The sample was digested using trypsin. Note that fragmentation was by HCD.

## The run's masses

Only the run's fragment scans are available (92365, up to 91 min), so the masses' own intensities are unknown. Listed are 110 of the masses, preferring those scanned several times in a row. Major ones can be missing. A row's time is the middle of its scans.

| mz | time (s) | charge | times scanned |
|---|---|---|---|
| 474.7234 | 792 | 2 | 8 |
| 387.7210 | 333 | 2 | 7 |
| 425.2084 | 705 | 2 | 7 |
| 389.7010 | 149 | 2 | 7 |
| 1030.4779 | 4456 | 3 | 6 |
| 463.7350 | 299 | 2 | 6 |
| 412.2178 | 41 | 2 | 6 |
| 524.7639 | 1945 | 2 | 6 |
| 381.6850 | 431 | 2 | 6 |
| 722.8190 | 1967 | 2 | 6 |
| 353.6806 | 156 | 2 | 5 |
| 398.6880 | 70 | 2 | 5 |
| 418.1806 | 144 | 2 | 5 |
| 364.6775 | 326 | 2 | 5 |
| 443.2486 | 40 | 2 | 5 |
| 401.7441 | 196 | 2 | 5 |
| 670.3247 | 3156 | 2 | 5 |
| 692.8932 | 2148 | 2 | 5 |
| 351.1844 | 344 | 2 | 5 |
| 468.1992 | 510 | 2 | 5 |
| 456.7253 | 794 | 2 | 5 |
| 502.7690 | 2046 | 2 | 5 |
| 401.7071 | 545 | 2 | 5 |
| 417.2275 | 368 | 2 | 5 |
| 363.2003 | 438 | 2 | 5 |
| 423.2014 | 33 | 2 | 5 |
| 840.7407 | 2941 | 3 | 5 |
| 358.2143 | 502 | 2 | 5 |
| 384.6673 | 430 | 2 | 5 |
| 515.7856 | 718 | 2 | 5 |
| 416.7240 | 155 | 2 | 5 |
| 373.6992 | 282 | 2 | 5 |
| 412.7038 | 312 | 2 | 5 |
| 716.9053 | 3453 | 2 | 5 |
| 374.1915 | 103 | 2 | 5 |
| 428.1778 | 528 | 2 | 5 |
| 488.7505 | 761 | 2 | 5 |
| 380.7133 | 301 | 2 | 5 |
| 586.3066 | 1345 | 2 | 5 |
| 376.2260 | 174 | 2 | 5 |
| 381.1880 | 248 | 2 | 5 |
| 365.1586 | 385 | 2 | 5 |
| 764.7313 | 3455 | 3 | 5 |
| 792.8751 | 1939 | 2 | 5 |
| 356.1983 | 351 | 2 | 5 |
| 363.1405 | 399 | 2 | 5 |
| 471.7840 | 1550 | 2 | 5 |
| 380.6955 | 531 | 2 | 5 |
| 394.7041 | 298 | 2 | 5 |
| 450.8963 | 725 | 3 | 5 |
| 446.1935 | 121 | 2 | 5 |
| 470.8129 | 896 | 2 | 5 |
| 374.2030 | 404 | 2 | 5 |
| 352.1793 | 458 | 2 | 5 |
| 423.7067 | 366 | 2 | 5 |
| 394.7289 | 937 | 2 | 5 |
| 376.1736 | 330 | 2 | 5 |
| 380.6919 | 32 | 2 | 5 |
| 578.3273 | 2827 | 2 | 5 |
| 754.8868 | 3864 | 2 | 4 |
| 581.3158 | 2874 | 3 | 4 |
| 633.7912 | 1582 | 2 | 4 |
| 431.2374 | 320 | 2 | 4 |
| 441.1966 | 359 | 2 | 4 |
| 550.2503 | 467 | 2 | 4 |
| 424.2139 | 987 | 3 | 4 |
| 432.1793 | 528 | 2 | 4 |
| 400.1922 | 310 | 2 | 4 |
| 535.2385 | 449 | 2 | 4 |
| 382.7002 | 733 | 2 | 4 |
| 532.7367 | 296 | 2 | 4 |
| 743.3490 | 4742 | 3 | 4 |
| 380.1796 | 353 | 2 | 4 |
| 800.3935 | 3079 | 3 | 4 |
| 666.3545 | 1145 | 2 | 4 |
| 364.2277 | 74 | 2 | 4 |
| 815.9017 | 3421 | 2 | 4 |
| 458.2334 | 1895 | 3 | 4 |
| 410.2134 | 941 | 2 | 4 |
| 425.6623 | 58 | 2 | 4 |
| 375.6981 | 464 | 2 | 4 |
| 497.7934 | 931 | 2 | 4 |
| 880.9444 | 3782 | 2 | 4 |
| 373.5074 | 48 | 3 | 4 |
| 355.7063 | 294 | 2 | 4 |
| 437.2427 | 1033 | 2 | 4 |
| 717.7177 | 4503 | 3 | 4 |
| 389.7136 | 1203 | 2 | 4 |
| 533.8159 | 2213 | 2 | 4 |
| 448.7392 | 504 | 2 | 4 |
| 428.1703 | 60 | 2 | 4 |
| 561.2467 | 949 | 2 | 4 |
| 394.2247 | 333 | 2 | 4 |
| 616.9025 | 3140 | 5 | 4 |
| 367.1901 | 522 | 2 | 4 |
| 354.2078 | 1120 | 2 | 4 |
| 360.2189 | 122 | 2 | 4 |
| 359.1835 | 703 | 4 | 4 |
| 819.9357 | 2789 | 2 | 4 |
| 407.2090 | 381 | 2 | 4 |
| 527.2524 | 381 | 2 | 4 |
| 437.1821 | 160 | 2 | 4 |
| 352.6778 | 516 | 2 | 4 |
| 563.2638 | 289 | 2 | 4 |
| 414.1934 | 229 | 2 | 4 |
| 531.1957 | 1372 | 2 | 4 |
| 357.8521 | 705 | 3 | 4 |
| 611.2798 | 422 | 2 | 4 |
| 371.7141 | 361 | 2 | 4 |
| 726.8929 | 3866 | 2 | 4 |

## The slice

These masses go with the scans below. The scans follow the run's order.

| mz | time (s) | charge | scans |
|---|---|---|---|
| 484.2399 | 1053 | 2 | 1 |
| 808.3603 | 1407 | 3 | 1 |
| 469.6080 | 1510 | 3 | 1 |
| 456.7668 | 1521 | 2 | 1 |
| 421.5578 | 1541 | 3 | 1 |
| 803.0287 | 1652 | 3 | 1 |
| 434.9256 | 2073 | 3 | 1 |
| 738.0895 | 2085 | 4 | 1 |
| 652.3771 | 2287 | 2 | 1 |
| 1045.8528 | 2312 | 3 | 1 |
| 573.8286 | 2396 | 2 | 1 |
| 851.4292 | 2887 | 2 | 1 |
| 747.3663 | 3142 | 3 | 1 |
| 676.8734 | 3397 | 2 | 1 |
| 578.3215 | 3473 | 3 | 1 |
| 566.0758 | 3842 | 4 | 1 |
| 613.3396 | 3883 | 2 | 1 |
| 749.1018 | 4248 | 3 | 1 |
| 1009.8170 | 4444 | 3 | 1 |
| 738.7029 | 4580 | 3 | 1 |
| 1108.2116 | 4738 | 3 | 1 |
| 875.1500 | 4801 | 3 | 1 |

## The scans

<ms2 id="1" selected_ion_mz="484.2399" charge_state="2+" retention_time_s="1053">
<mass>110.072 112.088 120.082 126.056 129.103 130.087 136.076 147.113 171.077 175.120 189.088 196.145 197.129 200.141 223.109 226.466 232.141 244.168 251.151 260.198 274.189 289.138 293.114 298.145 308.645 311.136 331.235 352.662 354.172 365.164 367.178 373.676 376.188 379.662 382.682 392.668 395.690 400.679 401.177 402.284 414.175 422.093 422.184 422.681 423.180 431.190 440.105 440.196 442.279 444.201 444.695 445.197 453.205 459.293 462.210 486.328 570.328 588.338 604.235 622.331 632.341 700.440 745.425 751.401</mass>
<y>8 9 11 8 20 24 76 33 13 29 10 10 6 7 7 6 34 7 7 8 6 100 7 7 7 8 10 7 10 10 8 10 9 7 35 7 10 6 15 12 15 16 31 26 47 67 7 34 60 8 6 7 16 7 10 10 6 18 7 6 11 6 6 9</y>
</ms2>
Peaks accounted for: 147.113 y1 +K | 260.198 y2 +L | 331.235 y3 +A | 459.293 y4 +Q | 588.338 y5 +E | 751.401 y6 +Y | 129.103 y1-H2O | 130.087 y1-NH3 | 570.328 y5-H2O | 189.088 a2 | 136.076 immonium Y
Leading candidate: ESYEQALK
Match confidence: 95%
Could also be: none in contention

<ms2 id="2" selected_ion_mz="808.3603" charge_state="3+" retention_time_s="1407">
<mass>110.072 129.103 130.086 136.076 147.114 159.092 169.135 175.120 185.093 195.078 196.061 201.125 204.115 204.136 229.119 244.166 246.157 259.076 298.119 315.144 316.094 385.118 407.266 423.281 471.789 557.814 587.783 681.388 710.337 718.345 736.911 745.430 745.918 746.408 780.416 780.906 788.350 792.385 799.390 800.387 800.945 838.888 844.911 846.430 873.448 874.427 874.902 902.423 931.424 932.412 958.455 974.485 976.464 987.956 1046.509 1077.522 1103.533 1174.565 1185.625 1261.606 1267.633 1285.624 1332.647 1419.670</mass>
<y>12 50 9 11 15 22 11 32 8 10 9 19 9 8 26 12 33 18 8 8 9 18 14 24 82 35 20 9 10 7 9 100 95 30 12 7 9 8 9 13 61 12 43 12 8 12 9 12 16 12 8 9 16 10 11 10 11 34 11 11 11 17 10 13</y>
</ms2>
Peaks accounted for: 175.120 y1 +R | 246.157 y2 +A | 718.345 y6 | 846.430 y7 +K | 1046.509 y9 +AE | 1174.565 y10 +Q | 587.783 y10++ | 1261.606 y11 +S | 1332.647 y12 +A | 1419.670 y13 +S | 710.337 y13++ | 844.911 y16++ +PTA | 902.423 y17++ +D | 958.455 y8-NH3 | 259.076 b2-H2O | 316.094 b3-H2O
Leading candidate: EM(+15.99)GSAQDPTASASQAEKEEVDAR
Match confidence: 99%
Could also be: none in contention

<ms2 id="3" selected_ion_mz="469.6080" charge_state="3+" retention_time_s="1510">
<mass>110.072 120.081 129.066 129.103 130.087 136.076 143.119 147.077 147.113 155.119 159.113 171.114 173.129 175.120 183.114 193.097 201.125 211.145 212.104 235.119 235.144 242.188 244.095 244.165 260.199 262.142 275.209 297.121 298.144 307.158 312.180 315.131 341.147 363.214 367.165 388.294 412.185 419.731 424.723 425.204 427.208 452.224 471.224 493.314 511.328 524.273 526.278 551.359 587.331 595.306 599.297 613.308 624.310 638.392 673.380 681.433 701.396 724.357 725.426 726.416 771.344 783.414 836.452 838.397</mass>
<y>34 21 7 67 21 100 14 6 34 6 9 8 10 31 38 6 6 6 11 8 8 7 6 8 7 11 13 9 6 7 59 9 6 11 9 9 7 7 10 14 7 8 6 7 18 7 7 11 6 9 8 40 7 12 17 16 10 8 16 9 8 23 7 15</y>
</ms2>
Peaks accounted for: 175.120 y1 +R | 312.180 y2 +H | 427.208 y3 +D | 526.278 y4 +V | 613.308 y5 +S | 307.158 y5++ | 783.414 y7 +GI | 242.188 b2 +KL | 511.328 b5 +APT | 681.433 b7 +IG | 493.314 b5-H2O | 110.072 immonium H
Leading candidate: KLAPTIGISVDHR
Match confidence: 99%
Could also be: none in contention

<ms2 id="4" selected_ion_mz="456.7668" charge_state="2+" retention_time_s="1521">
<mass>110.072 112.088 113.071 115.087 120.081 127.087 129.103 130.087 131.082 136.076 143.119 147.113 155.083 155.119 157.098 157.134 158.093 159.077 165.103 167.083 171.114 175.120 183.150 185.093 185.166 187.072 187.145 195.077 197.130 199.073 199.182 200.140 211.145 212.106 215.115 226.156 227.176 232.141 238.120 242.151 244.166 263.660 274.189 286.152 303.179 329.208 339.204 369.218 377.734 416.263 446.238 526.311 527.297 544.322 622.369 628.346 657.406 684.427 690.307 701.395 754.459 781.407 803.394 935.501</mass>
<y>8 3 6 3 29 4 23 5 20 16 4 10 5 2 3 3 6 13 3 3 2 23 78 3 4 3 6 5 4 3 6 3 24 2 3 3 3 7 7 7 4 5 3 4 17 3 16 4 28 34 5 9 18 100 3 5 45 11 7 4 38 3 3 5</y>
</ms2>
Peaks accounted for: 175.120 y1 +R | 232.141 y2 +G | 303.179 y3 +A | 416.263 y4 +L | 544.322 y5 +Q | 657.406 y6 +I | 329.208 y6++ | 754.459 y7 +P | 377.734 y7++ | 159.077 b2 +AS | 369.218 b4 +PI | 158.093 y1-NH3 | 215.115 y2-NH3 | 286.152 y3-NH3 | 527.297 y5-NH3 | 238.120 b3-H2O | 131.082 a2 | 157.098 internal SP-CO | 167.083 internal SP-H2O | 183.150 internal PI-CO | 185.093 internal SP | 211.145 internal PI | 242.151 internal IQ | 339.204 internal PIQ | 112.088 immonium R-NH3
Leading candidate: ASPIQLAGR
Match confidence: 99%
Could also be: none in contention

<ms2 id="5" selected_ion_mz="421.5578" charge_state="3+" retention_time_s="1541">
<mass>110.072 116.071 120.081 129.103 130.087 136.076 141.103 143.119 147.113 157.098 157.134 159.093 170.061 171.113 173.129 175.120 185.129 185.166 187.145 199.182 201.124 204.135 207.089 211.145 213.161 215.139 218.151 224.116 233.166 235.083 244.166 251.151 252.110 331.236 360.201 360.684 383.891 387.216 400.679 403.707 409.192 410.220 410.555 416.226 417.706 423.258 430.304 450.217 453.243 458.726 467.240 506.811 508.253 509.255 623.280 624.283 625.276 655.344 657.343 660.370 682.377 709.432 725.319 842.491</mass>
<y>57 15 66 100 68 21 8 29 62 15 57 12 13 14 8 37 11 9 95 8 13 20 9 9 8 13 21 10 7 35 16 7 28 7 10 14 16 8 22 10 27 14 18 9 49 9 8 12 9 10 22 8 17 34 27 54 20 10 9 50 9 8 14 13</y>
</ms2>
Peaks accounted for: -
Leading candidate: unassigned

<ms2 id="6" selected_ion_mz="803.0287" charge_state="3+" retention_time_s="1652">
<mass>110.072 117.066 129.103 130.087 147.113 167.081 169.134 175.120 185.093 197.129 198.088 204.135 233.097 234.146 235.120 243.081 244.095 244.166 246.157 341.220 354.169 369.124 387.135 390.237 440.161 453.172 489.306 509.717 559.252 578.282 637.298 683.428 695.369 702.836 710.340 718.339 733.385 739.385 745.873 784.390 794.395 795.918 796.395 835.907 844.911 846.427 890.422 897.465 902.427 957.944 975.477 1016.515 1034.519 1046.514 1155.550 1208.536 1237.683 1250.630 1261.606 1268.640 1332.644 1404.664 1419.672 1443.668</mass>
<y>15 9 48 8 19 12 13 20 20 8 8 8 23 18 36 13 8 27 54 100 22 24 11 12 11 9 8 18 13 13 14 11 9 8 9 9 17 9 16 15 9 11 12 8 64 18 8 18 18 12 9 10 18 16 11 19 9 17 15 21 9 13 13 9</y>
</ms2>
Relative to scan 2, this peptide measures about 15.99 Da lighter. Shared peaks include that scan's y7, y9, y11, y12, y13, y13++, y16++ and y17++.
Peaks accounted for: 175.120 y1 +R | 246.157 y2 +A | 718.339 y6 | 846.427 y7 +K | 975.477 y8 +E | 1046.514 y9 +A | 1261.606 y11 +SQ | 1332.644 y12 +A | 1419.672 y13 +S | 710.340 y13++ | 844.911 y16++ +PTA | 902.427 y17++ +D | 835.907 y16-H2O++ | 957.944 y18-NH3++ | 243.081 b2-H2O | 387.135 b4-H2O | 233.097 a2
Leading candidate: EMGSAQDPTASASQAEKEEVDAR
Match confidence: 99%
Could also be: none in contention

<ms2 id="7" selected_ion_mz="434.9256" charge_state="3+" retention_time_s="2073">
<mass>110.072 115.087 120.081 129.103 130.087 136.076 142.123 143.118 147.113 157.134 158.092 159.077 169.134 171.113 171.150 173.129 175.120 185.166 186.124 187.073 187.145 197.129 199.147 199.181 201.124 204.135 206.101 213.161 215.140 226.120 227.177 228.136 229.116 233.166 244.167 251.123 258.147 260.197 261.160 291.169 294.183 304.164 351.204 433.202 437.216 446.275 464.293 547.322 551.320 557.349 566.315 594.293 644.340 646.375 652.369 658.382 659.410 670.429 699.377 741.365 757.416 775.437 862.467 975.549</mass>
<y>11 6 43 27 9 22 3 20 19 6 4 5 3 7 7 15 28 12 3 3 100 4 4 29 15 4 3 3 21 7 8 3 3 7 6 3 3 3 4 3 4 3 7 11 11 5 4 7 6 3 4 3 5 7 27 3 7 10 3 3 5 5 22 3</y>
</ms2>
Peaks accounted for: 147.113 y1 +K | 446.275 y4 +NGK | 547.322 y5 +T | 775.437 y7 +DL | 862.467 y8 +S | 975.549 y9 +I | 215.140 b2 +TL | 129.103 y1-H2O | 130.087 y1-NH3 | 197.129 b2-H2O | 187.145 a2
Leading candidate: TLLISDLTNGKK
Match confidence: 98%
Could also be: none in contention

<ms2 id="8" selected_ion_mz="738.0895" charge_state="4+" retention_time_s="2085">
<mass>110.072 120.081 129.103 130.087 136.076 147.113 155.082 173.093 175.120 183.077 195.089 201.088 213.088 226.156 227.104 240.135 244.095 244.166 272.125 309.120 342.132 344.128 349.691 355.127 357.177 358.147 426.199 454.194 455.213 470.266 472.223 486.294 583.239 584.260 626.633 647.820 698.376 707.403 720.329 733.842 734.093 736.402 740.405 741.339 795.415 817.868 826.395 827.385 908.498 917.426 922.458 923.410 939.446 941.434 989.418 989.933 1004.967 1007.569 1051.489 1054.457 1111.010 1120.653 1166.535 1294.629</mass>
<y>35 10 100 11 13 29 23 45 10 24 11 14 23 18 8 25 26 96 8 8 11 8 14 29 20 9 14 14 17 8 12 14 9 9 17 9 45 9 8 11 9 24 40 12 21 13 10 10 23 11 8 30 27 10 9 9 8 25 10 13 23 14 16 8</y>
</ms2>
Peaks accounted for: 147.113 y1 +K | 244.166 y2 +P | 486.294 y4 +LE | 698.376 y6 +PD | 349.691 y6++ | 922.458 y8 +SH | 1166.535 y10 +DE | 1294.629 y11 +K | 647.820 y11++ | 939.446 y16++ | 626.633 y16+++ | 1004.967 y17++ +M | 1111.010 y19++ +PD | 201.088 b2 +EA | 826.395 b8 | 941.434 b9 +D | 129.103 y1-H2O | 130.087 y1-NH3 | 226.156 y2-H2O | 183.077 b2-H2O | 355.127 b4-H2O | 454.194 b5-H2O | 583.239 b6-H2O | 923.410 b9-H2O | 1054.457 b10-H2O | 173.093 a2 | 733.842 precursor-NH3++++ | 213.088 internal PD | 227.104 internal PE | 244.095 internal AGD | 272.125 internal GDV | 342.132 internal PED | 344.128 internal PDM | 358.147 internal MPE | 455.213 internal PDLE | 472.223 internal KPDM | 584.260 internal PEDEL | 110.072 immonium H | 734.093 precursor-NH3++++ iso1
Leading candidate: EAGDVEKPDMPEDELKDESHPDLEPK
Match confidence: 99%
Could also be: none in contention

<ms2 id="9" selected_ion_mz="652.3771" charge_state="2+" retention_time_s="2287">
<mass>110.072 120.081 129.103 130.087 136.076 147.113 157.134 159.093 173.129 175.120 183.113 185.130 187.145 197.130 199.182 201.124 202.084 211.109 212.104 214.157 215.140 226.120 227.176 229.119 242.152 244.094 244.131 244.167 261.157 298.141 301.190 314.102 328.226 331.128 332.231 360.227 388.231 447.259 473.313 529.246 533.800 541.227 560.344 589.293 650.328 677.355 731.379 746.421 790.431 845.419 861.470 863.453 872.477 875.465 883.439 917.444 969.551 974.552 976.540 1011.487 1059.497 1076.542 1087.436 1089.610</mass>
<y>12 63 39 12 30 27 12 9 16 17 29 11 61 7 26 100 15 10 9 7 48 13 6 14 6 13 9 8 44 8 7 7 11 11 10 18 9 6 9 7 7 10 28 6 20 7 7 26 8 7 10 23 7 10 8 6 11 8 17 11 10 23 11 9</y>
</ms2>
Against scan 7, the neutral mass is about 0.98 Da heavier. Recurring here: scan 7's b2 and y1. Shifted by that mass: scan 7's y4 to 447.259, y8 to 863.453, y9 to 976.540.
Peaks accounted for: 147.113 y1 +K | 332.231 y3 +GK | 447.259 y4 +N(+0.98) | 863.453 y8 | 976.540 y9 +I | 215.140 b2 +TL | 328.226 b3 +L | 129.103 y1-H2O | 130.087 y1-NH3 | 197.130 b2-H2O | 187.145 a2
Leading candidate: TLLISDLTN(+0.98)GKK
Match confidence: 98%
Could also be: none in contention

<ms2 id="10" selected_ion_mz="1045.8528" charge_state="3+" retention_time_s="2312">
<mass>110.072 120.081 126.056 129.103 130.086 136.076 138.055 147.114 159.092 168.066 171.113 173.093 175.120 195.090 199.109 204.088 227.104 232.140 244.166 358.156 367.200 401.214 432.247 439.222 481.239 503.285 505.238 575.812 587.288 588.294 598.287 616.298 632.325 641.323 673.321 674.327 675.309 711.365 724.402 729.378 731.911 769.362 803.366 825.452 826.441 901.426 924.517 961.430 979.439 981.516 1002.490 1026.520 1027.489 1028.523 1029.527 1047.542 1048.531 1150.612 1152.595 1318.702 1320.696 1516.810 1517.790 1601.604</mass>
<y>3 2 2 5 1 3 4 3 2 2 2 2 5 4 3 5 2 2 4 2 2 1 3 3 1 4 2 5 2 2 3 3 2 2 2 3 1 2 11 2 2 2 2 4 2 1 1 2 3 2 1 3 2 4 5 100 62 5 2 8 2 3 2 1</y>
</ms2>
Peaks accounted for: 147.114 y1 +K | 244.166 y2 +P | 724.402 y7 | 825.452 y8 +T | 924.517 y9 +V | 1150.612 y11 +PE | 575.812 y11++ | 1318.702 y13 +PA | 1516.810 y15 +PT | 173.093 b2 +TA | 979.439 b11 | 129.103 y1-H2O | 130.086 y1-NH3 | 961.430 b11-H2O
Leading candidate: TASSSGTTSAQPSVTAANPTPAPEVTPPSQAPK
Match confidence: 90%
Could also be: none in contention

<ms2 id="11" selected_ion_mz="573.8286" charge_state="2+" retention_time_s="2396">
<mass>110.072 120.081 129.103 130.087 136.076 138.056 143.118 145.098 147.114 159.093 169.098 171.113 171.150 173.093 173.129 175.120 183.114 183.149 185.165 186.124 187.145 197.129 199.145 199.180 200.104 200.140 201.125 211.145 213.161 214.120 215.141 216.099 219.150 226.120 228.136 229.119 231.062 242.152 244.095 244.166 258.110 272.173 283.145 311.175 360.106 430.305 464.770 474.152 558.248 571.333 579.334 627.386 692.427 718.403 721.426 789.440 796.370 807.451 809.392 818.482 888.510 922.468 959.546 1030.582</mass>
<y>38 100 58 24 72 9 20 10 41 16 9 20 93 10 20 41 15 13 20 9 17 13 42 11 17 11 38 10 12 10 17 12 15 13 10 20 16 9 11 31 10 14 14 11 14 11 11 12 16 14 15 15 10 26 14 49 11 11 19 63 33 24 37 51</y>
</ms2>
Peaks accounted for: 147.114 y1 +K | 430.305 y4 +LGL | 721.426 y7 +GAY | 818.482 y8 +P | 201.125 b2 +LS | 129.103 y1-H2O | 130.087 y1-NH3 | 183.114 b2-H2O | 311.175 b3-H2O | 173.129 a2 | 226.120 internal PGA | 136.076 immonium Y
Leading candidate: LSQPGAYLGLK
Match confidence: 99%
Could also be: none in contention
Further peaks fit a co-eluting peptide: VVLTSSVAAVAFNGKPR/3 at m/z 572.66, with 175.120 y1 | 199.145 b2 | 272.173 y2 | 571.333 y5 | 718.403 y6 | 789.440 y7 | 888.510 y8 | 959.546 y9 | 1030.582 y10

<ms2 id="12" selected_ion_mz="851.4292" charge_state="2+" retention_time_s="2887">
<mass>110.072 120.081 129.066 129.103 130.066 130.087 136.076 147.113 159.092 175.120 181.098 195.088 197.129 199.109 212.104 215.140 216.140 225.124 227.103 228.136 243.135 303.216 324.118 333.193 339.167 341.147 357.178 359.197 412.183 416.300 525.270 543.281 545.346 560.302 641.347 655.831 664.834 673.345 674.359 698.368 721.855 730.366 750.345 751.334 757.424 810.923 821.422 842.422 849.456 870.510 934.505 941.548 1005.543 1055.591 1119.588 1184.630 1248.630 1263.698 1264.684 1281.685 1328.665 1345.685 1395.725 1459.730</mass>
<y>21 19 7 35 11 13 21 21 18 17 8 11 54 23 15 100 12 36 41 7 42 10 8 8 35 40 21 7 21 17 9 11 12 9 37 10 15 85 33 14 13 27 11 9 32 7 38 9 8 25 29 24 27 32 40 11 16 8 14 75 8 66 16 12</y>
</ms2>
Peaks accounted for: 147.113 y1 +K | 303.216 y2 +R | 416.300 y3 +L | 545.346 y4 +E | 821.422 y6 +M(+15.99)E | 934.505 y7 +I | 1005.543 y8 +A | 1119.588 y9 +N | 560.302 y9++ | 1248.630 y10 +E | 1345.685 y11 +P | 673.345 y11++ | 1459.730 y12 +N | 730.366 y12++ | 243.135 b2 +EI | 357.178 b3 +N | 129.103 y1-H2O | 130.087 y1-NH3 | 757.424 y6-CH4SO | 870.510 y7-CH4SO | 941.548 y8-CH4SO | 1055.591 y9-CH4SO | 1184.630 y10-CH4SO | 1281.685 y11-CH4SO | 1328.665 y11-NH3 | 641.347 y11-CH4SO++ | 664.834 y11-NH3++ | 1395.725 y12-CH4SO | 698.368 y12-CH4SO++ | 721.855 y12-NH3++ | 225.124 b2-H2O | 339.167 b3-H2O | 750.345 b7-H2O | 751.334 b7-NH3 | 215.140 a2 | 842.422 precursor-H2O++ | 199.109 internal PE-CO | 212.104 internal NP | 227.103 internal PE | 228.136 internal IN | 341.147 internal NPE | 412.183 internal PENA | 525.270 internal PENAI
Leading candidate: EINPENAIM(+15.99)EELRK
Match confidence: 99%
Could also be: none in contention

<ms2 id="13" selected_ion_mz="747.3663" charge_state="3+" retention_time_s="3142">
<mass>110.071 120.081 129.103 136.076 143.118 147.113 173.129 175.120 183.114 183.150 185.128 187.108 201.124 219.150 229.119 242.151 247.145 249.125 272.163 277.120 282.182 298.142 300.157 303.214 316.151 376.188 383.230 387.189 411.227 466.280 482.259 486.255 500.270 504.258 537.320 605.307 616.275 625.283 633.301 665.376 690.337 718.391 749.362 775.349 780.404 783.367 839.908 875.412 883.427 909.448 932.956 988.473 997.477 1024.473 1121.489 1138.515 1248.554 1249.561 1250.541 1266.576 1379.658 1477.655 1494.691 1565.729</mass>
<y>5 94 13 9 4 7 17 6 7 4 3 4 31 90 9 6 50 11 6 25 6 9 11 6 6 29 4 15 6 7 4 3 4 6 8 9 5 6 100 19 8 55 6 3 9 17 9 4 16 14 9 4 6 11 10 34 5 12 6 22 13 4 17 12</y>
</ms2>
Peaks accounted for: 147.113 y1 +K | 303.214 y2 +R | 466.280 y3 +Y | 537.320 y4 +A | 665.376 y5 +Q | 780.404 y6 +D | 909.448 y7 +E | 1024.473 y8 +D | 1138.515 y9 +N | 1266.576 y10 +Q | 1379.658 y11 +L | 690.337 y11++ | 1494.691 y12 +D | 1565.729 y13 +A | 783.367 y13++ | 839.908 y14++ +L | 883.427 y15++ +S | 932.956 y16++ +V | 997.477 y17++ +E | 247.145 b2 +VF | 376.188 b3 +E | 129.103 y1-H2O | 1121.489 y9-NH3 | 1248.554 y10-H2O | 1249.561 y10-NH3 | 625.283 y10-NH3++ | 1477.655 y12-NH3 | 988.473 y17-H2O++ | 219.150 a2 | 173.129 internal SL-CO | 183.114 internal SL-H2O | 185.128 internal LA | 187.108 internal VS | 201.124 internal SL | 229.119 internal EV | 242.151 internal LQ | 249.125 internal FE-CO | 272.163 internal SLA | 277.120 internal FE | 298.142 internal EVS-H2O | 300.157 internal LAD | 316.151 internal EVS | 387.189 internal SLAD | 120.081 immonium F | 136.076 immonium Y
Leading candidate: VFEVSLADLQNDEDQAYRK
Match confidence: 99%
Could also be: none in contention

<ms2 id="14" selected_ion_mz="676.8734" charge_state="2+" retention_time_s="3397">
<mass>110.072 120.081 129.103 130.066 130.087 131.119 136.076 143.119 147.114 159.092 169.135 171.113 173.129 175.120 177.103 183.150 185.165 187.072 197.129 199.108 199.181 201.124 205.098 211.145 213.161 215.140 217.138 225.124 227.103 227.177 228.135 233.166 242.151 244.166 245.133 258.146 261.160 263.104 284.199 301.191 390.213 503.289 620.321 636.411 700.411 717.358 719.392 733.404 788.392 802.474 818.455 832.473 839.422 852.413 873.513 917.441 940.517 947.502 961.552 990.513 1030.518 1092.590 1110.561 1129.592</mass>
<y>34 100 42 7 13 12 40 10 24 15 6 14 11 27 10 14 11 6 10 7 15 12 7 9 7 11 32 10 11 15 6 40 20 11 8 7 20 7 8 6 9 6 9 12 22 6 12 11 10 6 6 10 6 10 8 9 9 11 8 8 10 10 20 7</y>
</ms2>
Peaks accounted for: 147.114 y1 +K | 961.552 y8 | 1092.590 y9 +M | 261.160 b2 +FI | 129.103 y1-H2O | 130.087 y1-NH3 | 258.146 y2-NH3 | 233.166 a2 | 120.081 immonium F
Leading candidate: FIMAQVQFLQK
Match confidence: 90%
Could also be: none in contention

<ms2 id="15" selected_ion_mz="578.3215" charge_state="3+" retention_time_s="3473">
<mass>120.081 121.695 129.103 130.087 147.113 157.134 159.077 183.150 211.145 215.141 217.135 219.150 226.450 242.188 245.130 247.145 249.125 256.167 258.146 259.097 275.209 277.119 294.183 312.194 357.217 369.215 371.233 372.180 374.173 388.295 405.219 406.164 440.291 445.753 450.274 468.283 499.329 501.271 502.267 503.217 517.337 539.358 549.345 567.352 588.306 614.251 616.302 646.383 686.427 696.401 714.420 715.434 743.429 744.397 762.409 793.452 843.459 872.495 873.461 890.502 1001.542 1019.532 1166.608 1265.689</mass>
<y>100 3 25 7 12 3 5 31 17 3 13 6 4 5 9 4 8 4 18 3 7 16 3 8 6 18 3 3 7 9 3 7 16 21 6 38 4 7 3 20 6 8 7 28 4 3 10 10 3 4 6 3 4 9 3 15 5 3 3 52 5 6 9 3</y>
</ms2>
Peaks accounted for: 147.113 y1 +K | 275.209 y2 +K | 388.295 y3 +L | 517.337 y4 +E | 646.383 y5 +E | 793.452 y6 +F | 890.502 y7 +P | 445.753 y7++ | 1166.608 y9 +FE | 1265.689 y10 +V | 211.145 b2 +PL | 312.194 b3 +T | 369.215 b4 +G | 468.283 b5 +V | 567.352 b6 +V | 714.420 b7 +F | 843.459 b8 +E | 129.103 y1-H2O | 130.087 y1-NH3 | 499.329 y4-H2O | 872.495 y7-H2O | 1001.542 y8-H2O | 501.271 y8-H2O++ | 294.183 b3-H2O | 450.274 b5-H2O | 549.345 b6-H2O | 183.150 a2 | 440.291 a5 | 539.358 a6 | 686.427 a7 | 159.077 internal TG | 215.141 internal LT | 217.135 internal PF-CO | 219.150 internal VF-CO | 242.188 internal LK | 245.130 internal PF | 247.145 internal VF | 249.125 internal FE-CO | 256.167 internal GVV | 258.146 internal TGV | 277.119 internal FE | 357.217 internal TGVV | 371.233 internal ELK | 372.180 internal EEL | 374.173 internal FEP | 406.164 internal FEE | 503.217 internal EPFE | 616.302 internal PFEEL | 744.397 internal PFEELK | 120.081 immonium F
Leading candidate: PLTGVVFEPFEELKK
Match confidence: 99%
Could also be: none in contention

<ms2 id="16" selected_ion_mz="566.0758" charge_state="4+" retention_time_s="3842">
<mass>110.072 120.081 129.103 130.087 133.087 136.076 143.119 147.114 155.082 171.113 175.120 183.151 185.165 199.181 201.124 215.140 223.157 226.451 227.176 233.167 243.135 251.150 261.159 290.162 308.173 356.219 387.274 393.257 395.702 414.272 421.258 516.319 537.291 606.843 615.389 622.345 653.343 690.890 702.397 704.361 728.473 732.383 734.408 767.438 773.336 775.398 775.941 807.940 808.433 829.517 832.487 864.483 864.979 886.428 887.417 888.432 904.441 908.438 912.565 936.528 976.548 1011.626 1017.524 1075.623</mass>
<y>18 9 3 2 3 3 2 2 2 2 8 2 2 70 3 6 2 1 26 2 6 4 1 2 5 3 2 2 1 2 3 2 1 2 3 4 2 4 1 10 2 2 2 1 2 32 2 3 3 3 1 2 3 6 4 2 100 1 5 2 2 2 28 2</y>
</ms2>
Peaks accounted for: 175.120 y1 +R | 387.274 y3 +IV | 516.319 y4 +E | 615.389 y5 +V | 728.473 y6 +L | 829.517 y7 +T | 976.548 y8 +M(+15.99) | 1075.623 y9 +V | 606.843 y10++ +H | 690.890 y12++ +PA | 734.408 y13++ +S | 807.940 y14++ +F | 864.483 y15++ +L | 622.345 y16+++ +H | 227.176 b2 +IL | 1011.626 y9-CH4SO | 775.941 y14-CH4SO++ | 832.487 y15-CH4SO++ | 199.181 a2 | 308.173 internal GIH | 421.258 internal LGIH | 110.072 immonium H | 120.081 immonium F | 864.979 y15++ iso1
Leading candidate: ILGIHLFSPAHVM(+15.99)TLVEIVR
Match confidence: 99%
Could also be: none in contention

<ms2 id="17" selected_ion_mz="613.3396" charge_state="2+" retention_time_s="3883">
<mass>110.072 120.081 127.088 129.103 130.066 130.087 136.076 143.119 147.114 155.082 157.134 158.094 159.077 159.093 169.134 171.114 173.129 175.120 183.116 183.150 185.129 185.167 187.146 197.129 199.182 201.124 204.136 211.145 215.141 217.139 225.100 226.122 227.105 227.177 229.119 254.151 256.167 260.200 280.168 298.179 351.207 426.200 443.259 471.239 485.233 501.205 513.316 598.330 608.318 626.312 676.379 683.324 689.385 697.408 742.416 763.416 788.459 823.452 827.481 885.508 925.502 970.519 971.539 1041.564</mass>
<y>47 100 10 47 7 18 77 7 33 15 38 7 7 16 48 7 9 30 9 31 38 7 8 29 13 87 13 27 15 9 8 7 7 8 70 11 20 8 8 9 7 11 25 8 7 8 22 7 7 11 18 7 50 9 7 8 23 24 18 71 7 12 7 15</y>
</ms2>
Peaks accounted for: 175.120 y1 +R | 513.316 y5 | 676.379 y6 +Y | 823.452 y7 +F | 970.519 y8 +F | 1041.564 y9 +A | 185.129 b2 +AL | 256.167 b3 +A | 158.094 y1-NH3 | 157.134 a2 | 120.081 immonium F | 136.076 immonium Y
Leading candidate: ALAFFYPLAGR
Match confidence: 99%
Could also be: none in contention

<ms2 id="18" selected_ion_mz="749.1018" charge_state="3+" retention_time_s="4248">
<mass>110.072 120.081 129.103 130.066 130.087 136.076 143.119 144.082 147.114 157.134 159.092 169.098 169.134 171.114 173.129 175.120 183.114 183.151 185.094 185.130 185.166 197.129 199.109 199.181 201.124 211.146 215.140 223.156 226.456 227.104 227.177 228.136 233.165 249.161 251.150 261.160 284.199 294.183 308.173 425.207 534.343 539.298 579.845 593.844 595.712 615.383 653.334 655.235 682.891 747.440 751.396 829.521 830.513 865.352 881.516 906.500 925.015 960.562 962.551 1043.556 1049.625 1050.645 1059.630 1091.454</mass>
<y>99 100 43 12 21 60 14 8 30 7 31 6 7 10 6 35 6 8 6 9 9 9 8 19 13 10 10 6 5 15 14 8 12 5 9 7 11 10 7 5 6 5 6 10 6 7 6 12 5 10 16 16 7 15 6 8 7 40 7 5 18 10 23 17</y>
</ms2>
Compared with scan 16, the neutral mass is about 15.99 Da lighter. Recurring here: scan 16's b2, y1, y5 and y7. Shifted by that mass, divided by the ion's charge: scan 16's y8 to 960.562, y9 to 1059.630, y12++ to 682.891.
Peaks accounted for: 175.120 y1 +R | 615.383 y5 | 829.521 y7 +TL | 960.562 y8 +M | 1059.630 y9 +V | 682.891 y12++ +PAH | 925.015 y16++ | 227.177 b2 +IL | 284.199 b3 +G | 534.343 b5 +IH | 1049.625 b10 | 593.844 b11++ +H | 199.181 a2 | 143.119 internal LG-CO | 169.098 internal PA | 171.114 internal LG | 185.094 internal SP | 197.129 internal TL-H2O | 215.140 internal TL | 223.156 internal IH-CO | 233.165 internal LF-CO | 251.150 internal IH | 261.160 internal LF | 308.173 internal GIH | 110.072 immonium H | 120.081 immonium F
Leading candidate: ILGIHLFSPAHVMTLVEIVR
Match confidence: 99%
Could also be: none in contention

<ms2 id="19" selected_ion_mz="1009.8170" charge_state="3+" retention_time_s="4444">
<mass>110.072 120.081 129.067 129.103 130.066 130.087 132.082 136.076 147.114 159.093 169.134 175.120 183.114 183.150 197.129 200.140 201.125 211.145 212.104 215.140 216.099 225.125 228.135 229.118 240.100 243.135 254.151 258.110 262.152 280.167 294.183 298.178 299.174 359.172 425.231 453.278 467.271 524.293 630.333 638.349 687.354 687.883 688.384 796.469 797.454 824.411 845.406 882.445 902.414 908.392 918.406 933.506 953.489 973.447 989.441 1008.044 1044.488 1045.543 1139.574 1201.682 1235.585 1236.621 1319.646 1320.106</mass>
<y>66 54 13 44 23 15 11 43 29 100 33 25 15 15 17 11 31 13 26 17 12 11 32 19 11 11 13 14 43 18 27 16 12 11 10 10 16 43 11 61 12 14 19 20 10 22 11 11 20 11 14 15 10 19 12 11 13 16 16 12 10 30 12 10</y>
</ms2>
Peaks accounted for: 147.114 y1 +K | 294.183 y2 +F | 882.445 y7 | 953.489 y8 +A | 1139.574 y9 +W | 1236.621 y10 +P | 1235.585 y21++ | 229.118 b2 +VE | 129.103 y1-H2O | 130.087 y1-NH3 | 201.125 a2 | 359.172 internal WAT | 110.072 immonium H | 120.081 immonium F | 136.076 immonium Y | 159.093 immonium W
Leading candidate: VEQSLLVTGFGYEHDDPWATNMELFK selected as M+1
Match confidence: 90%
Could also be: none in contention

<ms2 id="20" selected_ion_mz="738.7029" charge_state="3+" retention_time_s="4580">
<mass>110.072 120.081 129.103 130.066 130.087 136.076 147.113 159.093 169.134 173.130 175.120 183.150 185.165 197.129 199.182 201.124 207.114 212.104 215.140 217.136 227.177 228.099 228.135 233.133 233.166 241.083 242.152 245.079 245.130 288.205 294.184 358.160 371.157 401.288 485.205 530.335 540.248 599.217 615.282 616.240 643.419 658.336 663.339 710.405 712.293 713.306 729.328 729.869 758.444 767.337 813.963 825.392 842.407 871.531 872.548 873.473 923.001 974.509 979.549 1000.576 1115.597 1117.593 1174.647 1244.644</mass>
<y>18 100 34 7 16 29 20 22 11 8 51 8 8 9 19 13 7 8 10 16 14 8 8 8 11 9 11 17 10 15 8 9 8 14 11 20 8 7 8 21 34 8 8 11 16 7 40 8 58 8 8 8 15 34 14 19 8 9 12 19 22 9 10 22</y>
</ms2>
Peaks accounted for: 175.120 y1 +R | 288.205 y2 +I | 401.288 y3 +L | 530.335 y4 +E | 643.419 y5 +L | 758.444 y6 +D | 871.531 y7 +L | 1000.576 y8 +E | 1115.597 y9 +D | 1244.644 y10 +E | 212.104 b2 +NP | 485.205 b5 +SAD | 616.240 b6 +M | 729.328 b7 +L | 842.407 b8 +L | 599.217 b6-NH3 | 712.293 b7-NH3 | 825.392 b8-NH3 | 371.157 internal PSAD | 615.282 internal PSADML
Leading candidate: NPSADMLLQEDELDLELIR
Match confidence: 99%
Could also be: none in contention

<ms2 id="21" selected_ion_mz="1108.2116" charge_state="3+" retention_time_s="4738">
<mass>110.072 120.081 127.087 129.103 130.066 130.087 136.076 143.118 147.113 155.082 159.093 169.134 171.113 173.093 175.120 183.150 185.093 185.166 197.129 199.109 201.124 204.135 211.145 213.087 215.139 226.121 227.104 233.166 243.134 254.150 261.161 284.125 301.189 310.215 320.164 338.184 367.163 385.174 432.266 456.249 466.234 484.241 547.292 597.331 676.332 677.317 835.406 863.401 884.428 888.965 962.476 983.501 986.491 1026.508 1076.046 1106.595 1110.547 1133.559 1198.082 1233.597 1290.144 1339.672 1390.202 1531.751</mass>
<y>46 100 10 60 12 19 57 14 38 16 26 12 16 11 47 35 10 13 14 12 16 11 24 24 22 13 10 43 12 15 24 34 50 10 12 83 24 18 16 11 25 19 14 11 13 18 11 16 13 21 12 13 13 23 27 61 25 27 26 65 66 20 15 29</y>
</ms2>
Peaks accounted for: 175.120 y1 +R | 338.184 y2 +Y | 884.428 y8 | 888.965 y17++ | 1026.508 y20++ +SGM | 1076.046 y21++ +V | 1133.559 y22++ +D | 1198.082 y23++ +E | 1233.597 y24++ +A | 1290.144 y25++ +I | 1339.672 y26++ +V | 1390.202 y27++ +T | 1531.751 y30++ +PDA | 261.161 b2 +IF | 233.166 a2 | 127.087 internal PG-CO | 143.118 internal GL-CO | 155.082 internal PG | 169.134 internal PV-CO | 171.113 internal GL | 173.093 internal AT | 185.093 internal PD-CO | 197.129 internal PV | 201.124 internal TV | 213.087 internal PD | 284.125 internal PDA | 385.174 internal PDAT | 484.241 internal PDATV | 597.331 internal PDATVI | 120.081 immonium F | 136.076 immonium Y
Leading candidate: IFPDATVIAEDVSGMPGLGRPVSEGGIGFDYR
Match confidence: 90%
Could also be: none in contention

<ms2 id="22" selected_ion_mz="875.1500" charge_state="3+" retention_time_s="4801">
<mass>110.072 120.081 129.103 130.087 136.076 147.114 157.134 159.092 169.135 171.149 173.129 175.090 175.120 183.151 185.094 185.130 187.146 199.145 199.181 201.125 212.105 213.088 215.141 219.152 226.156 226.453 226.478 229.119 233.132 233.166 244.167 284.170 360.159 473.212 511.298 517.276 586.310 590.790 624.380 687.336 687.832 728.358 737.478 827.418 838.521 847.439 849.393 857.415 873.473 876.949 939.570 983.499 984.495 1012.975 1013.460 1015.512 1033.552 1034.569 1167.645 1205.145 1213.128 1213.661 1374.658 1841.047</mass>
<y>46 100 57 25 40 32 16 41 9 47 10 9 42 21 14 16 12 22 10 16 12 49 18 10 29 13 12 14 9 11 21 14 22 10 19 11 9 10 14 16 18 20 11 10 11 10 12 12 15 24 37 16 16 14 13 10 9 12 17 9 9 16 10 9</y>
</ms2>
Peaks accounted for: 147.114 y1 +K | 284.170 y2 +H | 511.298 y4 +LN | 624.380 y5 +L | 737.478 y6 +L | 838.521 y7 +T | 939.570 y8 +T | 1841.047 y16 | 1213.128 y21++ | 199.145 b2 +VV | 129.103 y1-H2O | 130.087 y1-NH3 | 1033.552 b10-NH3 | 171.149 a2 | 360.159 internal PDF | 110.072 immonium H | 120.081 immonium F
Leading candidate: VVPDFPKPGIMFQDITTLLLNHK
Match confidence: 90%
Could also be: none in contention

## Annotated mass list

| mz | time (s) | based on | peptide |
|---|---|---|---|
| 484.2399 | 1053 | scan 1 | ESYEQALK |
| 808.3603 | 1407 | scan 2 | EM(+15.99)GSAQDPTASASQAEKEEVDAR |
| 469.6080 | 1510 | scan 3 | KLAPTIGISVDHR |
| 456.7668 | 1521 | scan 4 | ASPIQLAGR |
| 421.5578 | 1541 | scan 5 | unknown |
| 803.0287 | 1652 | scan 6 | EMGSAQDPTASASQAEKEEVDAR |
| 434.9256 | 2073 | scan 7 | TLLISDLTNGKK |
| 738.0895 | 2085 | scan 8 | EAGDVEKPDMPEDELKDESHPDLEPK |
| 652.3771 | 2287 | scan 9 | TLLISDLTN(+0.98)GKK |
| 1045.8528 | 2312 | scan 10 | TASSSGTTSAQPSVTAANPTPAPEVTPPSQAPK |
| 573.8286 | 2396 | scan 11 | LSQPGAYLGLK |
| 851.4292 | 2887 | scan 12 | EINPENAIM(+15.99)EELRK |
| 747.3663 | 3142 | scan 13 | VFEVSLADLQNDEDQAYRK |
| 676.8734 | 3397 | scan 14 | FIMAQVQFLQK |
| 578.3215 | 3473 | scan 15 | PLTGVVFEPFEELKK |
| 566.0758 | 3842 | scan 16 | ILGIHLFSPAHVM(+15.99)TLVEIVR |
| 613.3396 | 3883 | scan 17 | ALAFFYPLAGR |
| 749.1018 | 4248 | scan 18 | ILGIHLFSPAHVMTLVEIVR |
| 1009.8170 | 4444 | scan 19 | VEQSLLVTGFGYEHDDPWATNMELFK selected as M+1 |
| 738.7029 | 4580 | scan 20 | NPSADMLLQEDELDLELIR |
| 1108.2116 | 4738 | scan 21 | IFPDATVIAEDVSGMPGLGRPVSEGGIGFDYR |
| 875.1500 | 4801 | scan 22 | VVPDFPKPGIMFQDITTLLLNHK |